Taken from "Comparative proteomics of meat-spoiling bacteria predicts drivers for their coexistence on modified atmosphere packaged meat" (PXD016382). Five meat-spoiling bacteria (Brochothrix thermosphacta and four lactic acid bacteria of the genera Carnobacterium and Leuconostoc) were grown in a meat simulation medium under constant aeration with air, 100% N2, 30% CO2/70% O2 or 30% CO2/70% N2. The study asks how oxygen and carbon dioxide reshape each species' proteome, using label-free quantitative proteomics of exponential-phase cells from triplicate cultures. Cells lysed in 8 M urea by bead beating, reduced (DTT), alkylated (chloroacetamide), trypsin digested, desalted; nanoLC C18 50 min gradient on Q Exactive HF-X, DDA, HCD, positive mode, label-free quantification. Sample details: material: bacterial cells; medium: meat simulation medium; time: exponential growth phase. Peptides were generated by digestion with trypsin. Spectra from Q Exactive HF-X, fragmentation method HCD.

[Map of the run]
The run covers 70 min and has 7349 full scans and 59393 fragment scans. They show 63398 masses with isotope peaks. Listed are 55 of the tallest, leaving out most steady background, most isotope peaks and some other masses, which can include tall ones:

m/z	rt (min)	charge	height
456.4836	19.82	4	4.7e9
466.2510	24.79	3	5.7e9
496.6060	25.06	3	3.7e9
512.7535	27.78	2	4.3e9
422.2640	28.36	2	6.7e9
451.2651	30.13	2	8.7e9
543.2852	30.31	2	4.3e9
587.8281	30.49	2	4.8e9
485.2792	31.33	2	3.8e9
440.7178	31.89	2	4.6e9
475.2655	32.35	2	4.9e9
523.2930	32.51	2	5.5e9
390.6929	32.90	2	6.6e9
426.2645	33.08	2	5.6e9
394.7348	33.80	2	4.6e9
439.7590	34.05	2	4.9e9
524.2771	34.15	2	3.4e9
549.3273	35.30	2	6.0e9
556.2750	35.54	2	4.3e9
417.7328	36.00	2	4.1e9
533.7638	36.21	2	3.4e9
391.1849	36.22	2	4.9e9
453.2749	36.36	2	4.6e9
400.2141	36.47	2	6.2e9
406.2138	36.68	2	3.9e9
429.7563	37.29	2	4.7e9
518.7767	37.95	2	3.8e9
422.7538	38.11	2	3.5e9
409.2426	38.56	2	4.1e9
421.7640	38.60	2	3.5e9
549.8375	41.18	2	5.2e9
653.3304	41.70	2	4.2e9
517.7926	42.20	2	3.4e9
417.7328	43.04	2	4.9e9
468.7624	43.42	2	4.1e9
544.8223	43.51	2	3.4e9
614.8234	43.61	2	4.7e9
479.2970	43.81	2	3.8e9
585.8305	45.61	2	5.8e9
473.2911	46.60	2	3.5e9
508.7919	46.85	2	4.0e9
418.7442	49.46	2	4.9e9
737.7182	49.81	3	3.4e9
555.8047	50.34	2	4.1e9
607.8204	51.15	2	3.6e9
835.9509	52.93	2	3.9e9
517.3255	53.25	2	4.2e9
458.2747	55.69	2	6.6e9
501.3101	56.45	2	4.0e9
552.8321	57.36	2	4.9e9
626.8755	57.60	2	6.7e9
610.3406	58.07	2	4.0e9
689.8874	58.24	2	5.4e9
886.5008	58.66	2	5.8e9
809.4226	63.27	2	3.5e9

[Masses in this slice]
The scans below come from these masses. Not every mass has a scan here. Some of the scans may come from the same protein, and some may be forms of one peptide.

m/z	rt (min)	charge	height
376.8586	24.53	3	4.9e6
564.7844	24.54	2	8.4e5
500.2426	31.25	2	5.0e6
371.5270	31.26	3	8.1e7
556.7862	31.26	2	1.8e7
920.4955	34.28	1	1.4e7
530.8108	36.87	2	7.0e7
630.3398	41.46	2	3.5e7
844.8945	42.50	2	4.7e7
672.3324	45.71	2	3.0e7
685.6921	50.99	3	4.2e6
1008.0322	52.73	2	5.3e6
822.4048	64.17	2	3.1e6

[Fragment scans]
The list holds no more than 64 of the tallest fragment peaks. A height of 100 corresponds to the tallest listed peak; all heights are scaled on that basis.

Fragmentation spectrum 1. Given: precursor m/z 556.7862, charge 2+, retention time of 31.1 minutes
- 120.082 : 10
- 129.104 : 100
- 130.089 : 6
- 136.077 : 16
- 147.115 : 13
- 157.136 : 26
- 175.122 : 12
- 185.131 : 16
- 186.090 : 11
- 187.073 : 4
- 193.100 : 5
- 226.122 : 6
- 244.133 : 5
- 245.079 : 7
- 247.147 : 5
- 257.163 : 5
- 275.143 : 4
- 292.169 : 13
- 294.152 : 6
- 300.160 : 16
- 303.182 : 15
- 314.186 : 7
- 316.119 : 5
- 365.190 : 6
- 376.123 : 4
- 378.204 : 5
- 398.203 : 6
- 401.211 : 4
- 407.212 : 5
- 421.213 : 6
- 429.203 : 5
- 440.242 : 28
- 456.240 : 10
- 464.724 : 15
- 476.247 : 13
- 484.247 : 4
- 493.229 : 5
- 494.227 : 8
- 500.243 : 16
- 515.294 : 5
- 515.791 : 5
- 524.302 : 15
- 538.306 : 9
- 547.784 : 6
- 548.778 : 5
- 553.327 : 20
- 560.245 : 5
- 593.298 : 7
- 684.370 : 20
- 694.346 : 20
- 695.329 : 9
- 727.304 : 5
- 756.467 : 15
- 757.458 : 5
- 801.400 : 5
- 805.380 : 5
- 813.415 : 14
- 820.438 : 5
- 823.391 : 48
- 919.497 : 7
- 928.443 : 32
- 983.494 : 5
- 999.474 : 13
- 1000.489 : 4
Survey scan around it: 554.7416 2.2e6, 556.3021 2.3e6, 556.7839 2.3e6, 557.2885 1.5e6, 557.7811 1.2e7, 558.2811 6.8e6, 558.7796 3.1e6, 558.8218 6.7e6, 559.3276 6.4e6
Peak annotations: 157.136 a2, 175.122 y1, 185.131 b2, 300.160 b3, 303.182 y2, 316.119 int. ADE, 376.123 int. DEM, 398.203 y6-H2O²⁺, 401.211 a4, 407.212 y6²⁺, 429.203 b4, 440.242 y3, 464.724 y7²⁺, 500.243 y8²⁺, 547.784 parent-H2O²⁺, 553.327 y4, 560.245 b5, 684.370 y5, 813.415 y6, 928.443 y7, 999.474 y8
Proposed peptide: LADEMIHQR
Est. probability: 99%
Could also be: none found
Protein: Ribonucleoside-diphosphate reductase (nrdE, A0A9Q3XV17)
Likely co-fragmented peptide: YKETVMMGR (2+, m/z 557.78): 292.169 b2, 421.213 b3, 494.227 y4, 593.298 y5, 694.346 y6, 823.391 y7

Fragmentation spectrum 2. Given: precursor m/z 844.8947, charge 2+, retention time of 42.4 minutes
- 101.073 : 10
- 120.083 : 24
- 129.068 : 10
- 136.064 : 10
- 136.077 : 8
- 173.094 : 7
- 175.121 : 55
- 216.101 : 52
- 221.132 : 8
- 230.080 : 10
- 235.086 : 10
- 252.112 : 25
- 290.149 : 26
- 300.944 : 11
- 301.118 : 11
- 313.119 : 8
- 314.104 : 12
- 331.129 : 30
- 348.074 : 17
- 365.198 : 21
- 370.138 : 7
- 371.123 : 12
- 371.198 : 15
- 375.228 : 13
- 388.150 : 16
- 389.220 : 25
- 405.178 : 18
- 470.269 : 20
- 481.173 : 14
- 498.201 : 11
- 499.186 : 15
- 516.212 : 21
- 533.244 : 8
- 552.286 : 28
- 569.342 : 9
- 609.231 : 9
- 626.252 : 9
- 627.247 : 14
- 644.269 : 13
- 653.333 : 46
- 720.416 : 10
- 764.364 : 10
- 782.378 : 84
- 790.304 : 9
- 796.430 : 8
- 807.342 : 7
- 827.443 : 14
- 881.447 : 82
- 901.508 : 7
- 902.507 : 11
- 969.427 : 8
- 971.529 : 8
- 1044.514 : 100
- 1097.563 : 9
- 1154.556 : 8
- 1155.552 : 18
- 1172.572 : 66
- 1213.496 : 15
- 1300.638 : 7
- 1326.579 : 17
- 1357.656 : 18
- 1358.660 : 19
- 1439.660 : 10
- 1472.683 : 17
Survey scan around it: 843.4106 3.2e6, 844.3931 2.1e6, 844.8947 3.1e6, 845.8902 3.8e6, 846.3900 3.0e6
Peak annotations: 101.073 Imm-Q, 136.077 Imm-Y, 175.121 y1, 216.101 b2, 230.080 int. ND, 290.149 y2, 301.118 int. DGQ, 313.119 b3-H2O, 314.104 b3-NH3, 331.129 b3, 370.138 b4-H2O, 371.123 b4-NH3, 388.150 b4, 389.220 y3, 498.201 b5-H2O, 499.186 b5-NH3, 516.212 b5, 552.286 y4, 627.247 b6-NH3, 644.269 b6, 653.333 y5, 764.364 y6-H2O, 782.378 y6, 790.304 b7-NH3, 807.342 b7, 881.447 y7, 1044.514 y8, 1154.556 y9-H2O, 1155.552 y9-NH3, 1172.572 y9, 1300.638 y10, 1357.656 y11, 1358.660 y11 M+1, 1472.683 y12
Proposed peptide: TNDGQQYVETYVDR with an M+1 precursor
Est. probability: 99%
Could also be: none found
Protein: Ribonucleoside-diphosphate reductase (nrdE, A0A9Q3XV17)

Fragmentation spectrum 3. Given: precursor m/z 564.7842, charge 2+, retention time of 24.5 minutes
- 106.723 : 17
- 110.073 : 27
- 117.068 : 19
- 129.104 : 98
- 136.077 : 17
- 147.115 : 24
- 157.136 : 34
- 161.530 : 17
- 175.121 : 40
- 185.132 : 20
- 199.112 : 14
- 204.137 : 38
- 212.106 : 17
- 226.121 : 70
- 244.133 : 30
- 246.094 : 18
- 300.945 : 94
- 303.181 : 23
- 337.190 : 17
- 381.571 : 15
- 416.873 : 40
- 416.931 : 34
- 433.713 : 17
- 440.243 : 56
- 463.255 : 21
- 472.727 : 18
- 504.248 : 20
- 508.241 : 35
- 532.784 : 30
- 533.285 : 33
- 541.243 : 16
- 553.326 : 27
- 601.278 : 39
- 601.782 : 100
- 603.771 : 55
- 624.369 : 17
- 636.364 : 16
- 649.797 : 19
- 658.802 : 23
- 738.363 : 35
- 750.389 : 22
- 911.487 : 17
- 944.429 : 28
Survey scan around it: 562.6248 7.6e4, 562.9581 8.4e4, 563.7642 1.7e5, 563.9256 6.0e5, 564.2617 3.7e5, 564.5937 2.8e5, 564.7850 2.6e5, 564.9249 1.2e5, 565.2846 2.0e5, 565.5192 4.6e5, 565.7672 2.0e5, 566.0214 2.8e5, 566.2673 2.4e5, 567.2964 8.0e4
Against scan 1, the neutral mass is about 16.00 Da heavier. Recurring here: that scan's b2, y1, y2, y3 and y4. Shifted by that mass, divided by the ion's charge: that scan's y7 to 944.429, y7²⁺ to 472.727, y8²⁺ to 508.241.
Peak annotations: 110.073 Imm-H, 157.136 a2, 175.121 y1, 185.132 b2, 303.181 y2, 440.243 y3, 472.727 y7²⁺, 508.241 y8²⁺, 532.784 parent-CH4SO²⁺, 533.285 parent-CH4SO²⁺ M+1, 553.326 y4, 636.364 y5-CH4SO, 944.429 y7
Proposed peptide: LADEM[Oxidation]IHQR
Est. probability: 99%
Could also be: none found
Protein: Ribonucleoside-diphosphate reductase (nrdE, A0A9Q3XV17)

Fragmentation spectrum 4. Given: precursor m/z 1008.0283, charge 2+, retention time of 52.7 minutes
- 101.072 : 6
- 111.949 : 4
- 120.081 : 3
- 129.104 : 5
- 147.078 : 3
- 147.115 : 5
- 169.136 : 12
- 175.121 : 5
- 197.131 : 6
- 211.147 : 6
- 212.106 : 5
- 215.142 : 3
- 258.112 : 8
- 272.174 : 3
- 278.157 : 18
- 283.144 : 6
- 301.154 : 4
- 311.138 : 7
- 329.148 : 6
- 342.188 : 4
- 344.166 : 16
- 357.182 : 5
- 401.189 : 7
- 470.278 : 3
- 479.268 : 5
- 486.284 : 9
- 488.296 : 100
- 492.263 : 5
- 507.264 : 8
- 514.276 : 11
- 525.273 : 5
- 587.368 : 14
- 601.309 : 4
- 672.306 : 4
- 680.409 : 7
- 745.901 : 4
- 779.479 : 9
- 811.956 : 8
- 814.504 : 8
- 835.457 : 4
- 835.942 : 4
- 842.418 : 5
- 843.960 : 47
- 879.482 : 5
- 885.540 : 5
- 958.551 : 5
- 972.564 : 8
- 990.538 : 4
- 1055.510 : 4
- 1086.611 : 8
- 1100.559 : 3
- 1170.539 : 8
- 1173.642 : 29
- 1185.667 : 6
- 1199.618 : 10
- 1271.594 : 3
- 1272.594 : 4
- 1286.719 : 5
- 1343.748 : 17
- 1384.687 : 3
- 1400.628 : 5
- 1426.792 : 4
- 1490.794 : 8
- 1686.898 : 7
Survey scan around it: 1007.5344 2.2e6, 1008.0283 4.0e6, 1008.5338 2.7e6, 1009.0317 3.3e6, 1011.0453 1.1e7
Peak annotations: 129.104 y1-H2O, 147.115 y1, 169.136 int. PV-CO, 197.131 int. PV, 211.147 int. PI, 258.112 b3, 278.157 y2, 301.154 a4, 311.138 b4-H2O, 329.148 b4, 342.188 int. PIM, 344.166 int. PVM[Oxidation], 401.189 int. PVM[Oxidation]G, 488.296 y4, 507.264 b6-H2O, 514.276 int. PVM[Oxidation]GI, 525.273 b6, 587.368 y5, 601.309 int. PVM[Oxidation]GIS, 672.306 b7, 745.901 y15²⁺, 811.956 y17-CH4SO²⁺, 814.504 y8, 835.457 y17-NH3²⁺, 842.418 b9, 843.960 y17²⁺, 879.482 y18²⁺, 885.540 y9, 972.564 y10, 1086.611 y11, 1173.642 y12, 1286.719 y13, 1343.748 y14, 1426.792 y15-CH4SO, 1490.794 y15, 1686.898 y17
Proposed peptide: EAGAPVM[Oxidation]GISNSAGGIVPIMK
Est. probability: 99%
Could also be: none found
Protein: Ribonucleoside-diphosphate reductase (nrdE, A0A9Q3XV17)

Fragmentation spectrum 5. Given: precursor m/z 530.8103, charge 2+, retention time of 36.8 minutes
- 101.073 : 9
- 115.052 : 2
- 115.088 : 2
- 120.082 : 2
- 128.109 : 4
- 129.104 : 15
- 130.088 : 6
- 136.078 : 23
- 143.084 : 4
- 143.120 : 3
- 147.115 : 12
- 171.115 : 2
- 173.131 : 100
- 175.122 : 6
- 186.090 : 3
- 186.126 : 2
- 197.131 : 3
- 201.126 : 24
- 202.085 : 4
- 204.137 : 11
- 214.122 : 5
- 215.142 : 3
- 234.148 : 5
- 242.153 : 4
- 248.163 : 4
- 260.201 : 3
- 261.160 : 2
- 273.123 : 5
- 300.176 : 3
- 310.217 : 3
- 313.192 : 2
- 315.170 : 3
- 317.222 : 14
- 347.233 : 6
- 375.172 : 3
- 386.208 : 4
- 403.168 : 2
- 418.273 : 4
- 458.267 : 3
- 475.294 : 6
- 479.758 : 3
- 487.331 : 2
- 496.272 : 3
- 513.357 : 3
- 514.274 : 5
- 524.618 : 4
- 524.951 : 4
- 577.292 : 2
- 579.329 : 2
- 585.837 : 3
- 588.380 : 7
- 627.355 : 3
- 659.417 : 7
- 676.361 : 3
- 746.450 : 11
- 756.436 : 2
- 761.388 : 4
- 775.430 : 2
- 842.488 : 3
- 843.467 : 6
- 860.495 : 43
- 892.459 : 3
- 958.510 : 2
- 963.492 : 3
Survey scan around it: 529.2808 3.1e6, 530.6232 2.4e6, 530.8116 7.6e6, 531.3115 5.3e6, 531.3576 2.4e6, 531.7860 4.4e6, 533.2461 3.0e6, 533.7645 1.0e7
Peak annotations: 101.073 Imm-Q, 129.104 y1-H2O, 130.088 y1-NH3, 147.115 y1, 173.131 a2, 201.126 b2, 202.085 int. NS, 234.148 y2, 242.153 int. LQ, 273.123 int. NSA, 313.192 int. ALQ, 315.170 b3, 347.233 y3, 386.208 int. NSAL, 458.267 y4-NH3, 475.294 y4, 588.380 y5, 659.417 y6, 746.450 y7, 842.488 y8-H2O, 843.467 y8-NH3, 860.495 y8
Proposed peptide: TVNSALQLSK
Est. probability: 99%
Could also be: none found
Protein: Ribonucleoside-diphosphate reductase (nrdE, A0A9Q3XV17)
Likely co-fragmented peptide: AAAAVVSDDLK (2+, m/z 530.29): 143.084 b2, 214.122 b3, 260.201 y2, 577.292 y5, 676.361 y6, 775.430 y7

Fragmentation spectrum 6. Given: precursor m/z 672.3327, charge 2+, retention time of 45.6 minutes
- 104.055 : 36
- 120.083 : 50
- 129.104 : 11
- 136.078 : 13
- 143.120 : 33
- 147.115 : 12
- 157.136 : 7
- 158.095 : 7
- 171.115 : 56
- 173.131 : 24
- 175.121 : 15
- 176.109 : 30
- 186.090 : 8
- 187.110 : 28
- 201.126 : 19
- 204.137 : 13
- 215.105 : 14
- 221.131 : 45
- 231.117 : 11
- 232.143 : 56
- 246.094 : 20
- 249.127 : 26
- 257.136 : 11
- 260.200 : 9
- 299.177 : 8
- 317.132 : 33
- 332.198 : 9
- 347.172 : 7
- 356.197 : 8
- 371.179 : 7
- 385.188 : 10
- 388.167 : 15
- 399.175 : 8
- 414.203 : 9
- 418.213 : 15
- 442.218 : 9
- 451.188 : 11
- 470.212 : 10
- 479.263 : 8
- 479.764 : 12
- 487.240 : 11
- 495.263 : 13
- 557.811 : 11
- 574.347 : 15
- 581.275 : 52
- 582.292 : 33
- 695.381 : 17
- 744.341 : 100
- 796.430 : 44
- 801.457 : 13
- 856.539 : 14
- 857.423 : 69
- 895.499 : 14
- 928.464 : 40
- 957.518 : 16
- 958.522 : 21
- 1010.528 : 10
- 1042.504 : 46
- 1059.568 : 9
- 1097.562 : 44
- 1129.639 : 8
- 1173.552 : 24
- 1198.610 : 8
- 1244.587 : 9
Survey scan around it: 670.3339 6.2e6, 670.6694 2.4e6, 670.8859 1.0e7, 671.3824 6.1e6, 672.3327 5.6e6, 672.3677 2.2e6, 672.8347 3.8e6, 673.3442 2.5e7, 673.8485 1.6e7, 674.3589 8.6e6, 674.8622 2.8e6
Peak annotations: 104.055 Imm-M, 136.078 Imm-Y, 143.120 a2, 158.095 y1-NH3, 171.115 b2, 175.121 y1, 186.090 int. NA, 232.143 y2, 246.094 int. MN, 299.177 int. NAL, 317.132 int. AMN, 347.172 y3, 388.167 int. AMNA, 399.175 b4-NH3, 418.213 y4, 470.212 b5-NH3, 487.240 b5, 581.275 y5, 744.341 y6, 857.423 y7, 928.464 y8, 1042.504 y9, 1173.552 y10, 1244.587 y11
Proposed peptide: VAMNALYYADGR
Est. probability: 99%
Could also be: none found
Protein: Ribonucleoside-diphosphate reductase (nrdE, A0A9Q3XV17)

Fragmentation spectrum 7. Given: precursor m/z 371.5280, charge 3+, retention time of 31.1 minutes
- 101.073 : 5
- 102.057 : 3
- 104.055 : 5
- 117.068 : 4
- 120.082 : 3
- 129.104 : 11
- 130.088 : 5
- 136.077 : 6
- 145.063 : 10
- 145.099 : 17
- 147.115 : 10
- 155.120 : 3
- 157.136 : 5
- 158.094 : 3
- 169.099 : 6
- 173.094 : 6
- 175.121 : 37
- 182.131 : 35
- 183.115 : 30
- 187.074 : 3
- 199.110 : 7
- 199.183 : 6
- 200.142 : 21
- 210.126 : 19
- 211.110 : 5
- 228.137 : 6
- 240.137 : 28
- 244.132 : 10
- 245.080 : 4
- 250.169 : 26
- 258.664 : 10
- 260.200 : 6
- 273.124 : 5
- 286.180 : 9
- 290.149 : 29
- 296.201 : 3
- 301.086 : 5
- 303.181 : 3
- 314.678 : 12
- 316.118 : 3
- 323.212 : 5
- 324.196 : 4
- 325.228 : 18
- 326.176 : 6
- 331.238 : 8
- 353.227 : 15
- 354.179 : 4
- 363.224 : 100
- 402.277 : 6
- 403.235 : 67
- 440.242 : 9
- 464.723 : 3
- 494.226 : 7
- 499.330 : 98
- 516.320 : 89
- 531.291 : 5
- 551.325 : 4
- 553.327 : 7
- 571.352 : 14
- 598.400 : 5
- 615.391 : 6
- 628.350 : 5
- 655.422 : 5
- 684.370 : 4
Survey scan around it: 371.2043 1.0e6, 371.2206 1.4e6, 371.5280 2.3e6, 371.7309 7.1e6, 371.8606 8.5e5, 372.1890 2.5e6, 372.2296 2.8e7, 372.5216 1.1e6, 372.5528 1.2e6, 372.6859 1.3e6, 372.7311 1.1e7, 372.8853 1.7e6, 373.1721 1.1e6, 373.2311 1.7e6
Same neutral mass as scan 1, in a different charge state and at about the same time. Recurring here: that scan's y1, y2, y3, y4, y5 and y7²⁺.
Peak annotations: 101.073 Imm-Q, 102.057 Imm-E, 104.055 Imm-M, 157.136 a2, 158.094 y1-NH3, 175.121 y1, 303.181 y2, 440.242 y3, 464.723 y7²⁺, 553.327 y4, 684.370 y5
Proposed peptide: LADEMIHQR
Est. probability: 90%
Could also be: none found
Protein: Ribonucleoside-diphosphate reductase (nrdE, A0A9Q3XV17)
Likely co-fragmented peptide: SGVPAAIK (2+, m/z 371.73): 145.063 b2, 147.115 y1, 244.132 b3, 260.200 y2, 331.238 y3, 402.277 y4, 499.330 y5, 598.400 y6, 655.422 y7

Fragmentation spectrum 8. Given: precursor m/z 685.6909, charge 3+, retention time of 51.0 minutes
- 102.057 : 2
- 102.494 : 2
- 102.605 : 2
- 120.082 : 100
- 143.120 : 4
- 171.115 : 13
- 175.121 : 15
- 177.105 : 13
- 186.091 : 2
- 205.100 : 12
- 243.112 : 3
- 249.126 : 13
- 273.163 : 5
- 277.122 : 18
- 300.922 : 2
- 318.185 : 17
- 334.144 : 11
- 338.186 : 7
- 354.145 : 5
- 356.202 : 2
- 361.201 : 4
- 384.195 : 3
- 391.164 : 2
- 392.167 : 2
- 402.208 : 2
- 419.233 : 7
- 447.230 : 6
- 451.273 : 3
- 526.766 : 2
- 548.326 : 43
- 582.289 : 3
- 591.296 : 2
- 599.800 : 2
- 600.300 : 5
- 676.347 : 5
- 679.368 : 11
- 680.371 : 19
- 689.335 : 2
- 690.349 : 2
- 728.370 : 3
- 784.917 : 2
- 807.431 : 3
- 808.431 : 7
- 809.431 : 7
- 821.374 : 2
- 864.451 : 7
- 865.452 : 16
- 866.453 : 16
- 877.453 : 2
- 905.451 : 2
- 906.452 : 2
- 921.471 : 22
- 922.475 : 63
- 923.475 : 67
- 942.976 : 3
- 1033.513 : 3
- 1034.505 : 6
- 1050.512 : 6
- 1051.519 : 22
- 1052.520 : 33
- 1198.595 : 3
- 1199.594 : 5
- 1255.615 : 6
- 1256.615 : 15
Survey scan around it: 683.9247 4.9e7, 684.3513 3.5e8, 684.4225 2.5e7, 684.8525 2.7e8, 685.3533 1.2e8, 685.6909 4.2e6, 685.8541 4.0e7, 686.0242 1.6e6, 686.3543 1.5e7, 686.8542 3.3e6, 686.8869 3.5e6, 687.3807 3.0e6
Peak annotations: 102.057 Imm-E, 143.120 a2, 171.115 b2, 175.121 y1, 728.370 y12²⁺, 784.917 y13²⁺, 877.453 y15²⁺, 942.976 y16²⁺
Proposed peptide: VAMNALYYADGREELALR
Est. probability: 55%
Could also be: none found
Protein: Ribonucleoside-diphosphate reductase (nrdE, A0A9Q3XV17), if the peptide is right
Likely co-fragmented peptide: LGFEGGQMPLYR (2+, m/z 684.35): 318.185 b3, 338.186 y2, 447.230 b4, 451.273 y3, 548.326 y4, 679.368 y5, 689.335 b7, 807.431 y6, 864.451 y7, 921.471 y8, 1050.512 y9

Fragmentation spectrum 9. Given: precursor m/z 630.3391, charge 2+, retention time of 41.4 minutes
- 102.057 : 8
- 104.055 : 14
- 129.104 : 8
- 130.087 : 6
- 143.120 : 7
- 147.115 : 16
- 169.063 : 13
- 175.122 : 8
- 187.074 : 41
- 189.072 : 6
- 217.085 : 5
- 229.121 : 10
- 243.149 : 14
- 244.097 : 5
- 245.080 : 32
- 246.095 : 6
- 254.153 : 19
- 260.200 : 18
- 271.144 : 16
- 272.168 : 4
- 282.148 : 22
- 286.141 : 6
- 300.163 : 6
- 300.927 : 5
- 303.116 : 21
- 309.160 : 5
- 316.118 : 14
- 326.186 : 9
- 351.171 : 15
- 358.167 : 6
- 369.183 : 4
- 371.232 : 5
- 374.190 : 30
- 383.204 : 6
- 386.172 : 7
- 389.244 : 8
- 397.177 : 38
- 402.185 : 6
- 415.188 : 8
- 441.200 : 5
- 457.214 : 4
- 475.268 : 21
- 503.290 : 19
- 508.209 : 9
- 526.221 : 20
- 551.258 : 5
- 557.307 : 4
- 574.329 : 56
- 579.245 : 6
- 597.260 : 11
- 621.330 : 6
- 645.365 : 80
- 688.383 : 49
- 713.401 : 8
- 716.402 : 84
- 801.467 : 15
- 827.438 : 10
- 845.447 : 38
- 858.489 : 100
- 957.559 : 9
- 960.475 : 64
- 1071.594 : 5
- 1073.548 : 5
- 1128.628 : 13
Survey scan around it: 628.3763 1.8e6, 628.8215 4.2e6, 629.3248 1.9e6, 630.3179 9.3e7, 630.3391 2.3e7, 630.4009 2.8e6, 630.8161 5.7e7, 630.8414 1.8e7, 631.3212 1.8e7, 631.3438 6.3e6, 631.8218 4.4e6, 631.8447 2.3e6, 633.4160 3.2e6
Peak annotations: 104.055 Imm-M, 175.122 y1, 189.072 b2, 246.095 b3, 271.144 int. GGGV, 303.116 b4, 374.190 a5, 402.185 b5, 441.200 b6-H2O, 475.268 y4, 557.307 y5-NH3, 621.330 parent-H2O²⁺, 688.383 y6, 801.467 y7, 858.489 y8, 957.559 y9, 1071.594 y11, 1128.628 y12
Proposed peptide: MGGGVGINVSNVR
Est. probability: 99%
Could also be: none found
Protein: Ribonucleoside-diphosphate reductase (nrdE, A0A9Q3XV17)
Likely co-fragmented peptide: EGLDEAAANELK (2+, m/z 630.32): 147.115 y1, 187.074 b2, 260.200 y2, 389.244 y3, 415.188 b4, 503.290 y4, 574.329 y5, 645.365 y6, 716.402 y7, 845.447 y8, 960.475 y9

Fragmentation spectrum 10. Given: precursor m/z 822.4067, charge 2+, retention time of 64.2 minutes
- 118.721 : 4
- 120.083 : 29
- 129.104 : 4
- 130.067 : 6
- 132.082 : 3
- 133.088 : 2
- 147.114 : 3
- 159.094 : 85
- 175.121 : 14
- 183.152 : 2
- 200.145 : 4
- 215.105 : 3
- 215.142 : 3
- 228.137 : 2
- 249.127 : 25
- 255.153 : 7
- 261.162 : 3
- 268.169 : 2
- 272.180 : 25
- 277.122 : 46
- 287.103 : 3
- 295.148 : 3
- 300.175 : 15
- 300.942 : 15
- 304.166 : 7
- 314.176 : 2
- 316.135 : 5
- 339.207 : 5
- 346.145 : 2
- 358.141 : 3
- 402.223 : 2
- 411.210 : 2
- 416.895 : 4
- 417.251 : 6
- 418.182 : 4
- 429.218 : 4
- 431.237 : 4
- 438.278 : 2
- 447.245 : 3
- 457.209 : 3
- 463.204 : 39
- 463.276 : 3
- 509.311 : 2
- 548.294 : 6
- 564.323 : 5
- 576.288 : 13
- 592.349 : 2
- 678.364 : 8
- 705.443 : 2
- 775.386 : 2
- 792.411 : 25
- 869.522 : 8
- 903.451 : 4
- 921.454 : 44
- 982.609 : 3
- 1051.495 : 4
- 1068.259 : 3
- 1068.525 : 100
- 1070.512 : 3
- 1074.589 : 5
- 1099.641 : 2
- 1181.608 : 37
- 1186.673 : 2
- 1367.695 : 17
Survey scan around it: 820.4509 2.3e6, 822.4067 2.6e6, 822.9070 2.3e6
Peak annotations: 120.083 Imm-F, 159.094 Imm-W, 175.121 y1, 249.127 a2, 261.162 int. LF, 272.180 int. WL-CO, 277.122 b2, 300.175 int. WL, 304.166 y2, 316.135 int. EW, 358.141 int. ENN, 411.210 int. EWL-H2O, 417.251 y3, 429.218 int. EWL, 447.245 int. WLF, 463.204 b3, 548.294 a4, 564.323 y4, 576.288 b4, 678.364 y5, 775.386 y6-NH3, 792.411 y6, 903.451 y7-H2O, 921.454 y7, 1051.495 y8-NH3, 1068.525 y8, 1181.608 y9, 1367.695 y10
Proposed peptide: FEWLFENNFLER
Est. probability: 99%
Could also be: none found
Protein: Ribonucleoside-diphosphate reductase (nrdE, A0A9Q3XV17)

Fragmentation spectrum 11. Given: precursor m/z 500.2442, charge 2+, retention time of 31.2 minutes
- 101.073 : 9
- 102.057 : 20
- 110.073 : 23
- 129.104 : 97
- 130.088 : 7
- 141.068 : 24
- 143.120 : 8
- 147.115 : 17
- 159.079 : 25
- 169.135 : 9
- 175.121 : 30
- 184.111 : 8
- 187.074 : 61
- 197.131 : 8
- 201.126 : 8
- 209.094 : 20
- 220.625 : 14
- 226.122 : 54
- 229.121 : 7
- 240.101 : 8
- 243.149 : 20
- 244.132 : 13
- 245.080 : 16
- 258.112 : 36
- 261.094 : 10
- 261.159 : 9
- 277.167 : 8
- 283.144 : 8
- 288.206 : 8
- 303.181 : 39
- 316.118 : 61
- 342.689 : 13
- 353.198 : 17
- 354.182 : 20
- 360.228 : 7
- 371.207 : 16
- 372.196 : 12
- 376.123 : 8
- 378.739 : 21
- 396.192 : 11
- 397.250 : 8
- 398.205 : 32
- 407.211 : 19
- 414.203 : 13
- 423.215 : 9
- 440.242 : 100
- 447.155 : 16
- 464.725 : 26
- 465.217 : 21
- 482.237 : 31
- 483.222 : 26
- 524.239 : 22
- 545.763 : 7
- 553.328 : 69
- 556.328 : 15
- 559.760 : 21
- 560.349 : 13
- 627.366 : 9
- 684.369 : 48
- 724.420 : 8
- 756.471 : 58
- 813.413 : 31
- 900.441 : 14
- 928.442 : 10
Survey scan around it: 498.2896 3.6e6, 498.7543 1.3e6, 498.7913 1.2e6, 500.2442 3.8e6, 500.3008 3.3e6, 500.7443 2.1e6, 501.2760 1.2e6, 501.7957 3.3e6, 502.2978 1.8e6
Against scan 1, this peptide measures about 113.08 Da lighter. The two peak together, so the shorter may have broken off the longer in the ion source. Shared peaks include scan 1's y2, y3, y4, y5, y6, y6²⁺, y7 and y7²⁺. Shifted by that mass: scan 1's b3 to 187.074 (b2 here), b4 to 316.118 (b3 here).
Peak annotations: 101.073 Imm-Q, 102.057 Imm-E, 110.073 Imm-H, 159.079 a2, 175.121 y1, 187.074 b2, 245.080 int. DE, 261.094 int. EM, 277.167 y4²⁺, 303.181 y2, 316.118 b3, 342.689 y5²⁺, 376.123 int. DEM, 398.205 y6-H2O²⁺, 407.211 y6²⁺, 423.215 y3-NH3, 440.242 y3, 464.725 y7²⁺, 553.328 y4, 684.369 y5, 813.413 y6, 928.442 y7
Proposed peptide: ADEMIHQR
Est. probability: 99%
Could also be: none found
Protein: Ribonucleoside-diphosphate reductase (nrdE, A0A9Q3XV17)

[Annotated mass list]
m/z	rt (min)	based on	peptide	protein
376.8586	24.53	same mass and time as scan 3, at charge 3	LADEM[Oxidation]IHQR	nrdE
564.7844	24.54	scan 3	LADEM[Oxidation]IHQR	nrdE
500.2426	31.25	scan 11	ADEMIHQR	nrdE
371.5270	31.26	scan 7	LADEMIHQR	nrdE
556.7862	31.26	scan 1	LADEMIHQR	nrdE
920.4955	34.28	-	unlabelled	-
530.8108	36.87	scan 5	TVNSALQLSK	nrdE
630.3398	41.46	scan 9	MGGGVGINVSNVR	nrdE
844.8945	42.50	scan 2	TNDGQQYVETYVDR with an M+1 precursor	nrdE
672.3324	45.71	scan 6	VAMNALYYADGR	nrdE
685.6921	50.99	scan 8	VAMNALYYADGREELALR (uncertain)	nrdE, if the peptide is right
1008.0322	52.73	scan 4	EAGAPVM[Oxidation]GISNSAGGIVPIMK	nrdE
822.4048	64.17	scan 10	FEWLFENNFLER	nrdE

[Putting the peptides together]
- Scans 1, 2, 3, 4, 5, 6, 7, 9, 10 and 11: 8 peptides of Ribonucleoside-diphosphate reductase (nrdE, A0A9Q3XV17). These scans cover residues 59-70, 112-137, 144-152 and 189-232 of its 723 residues. Scan 8 may belong here too.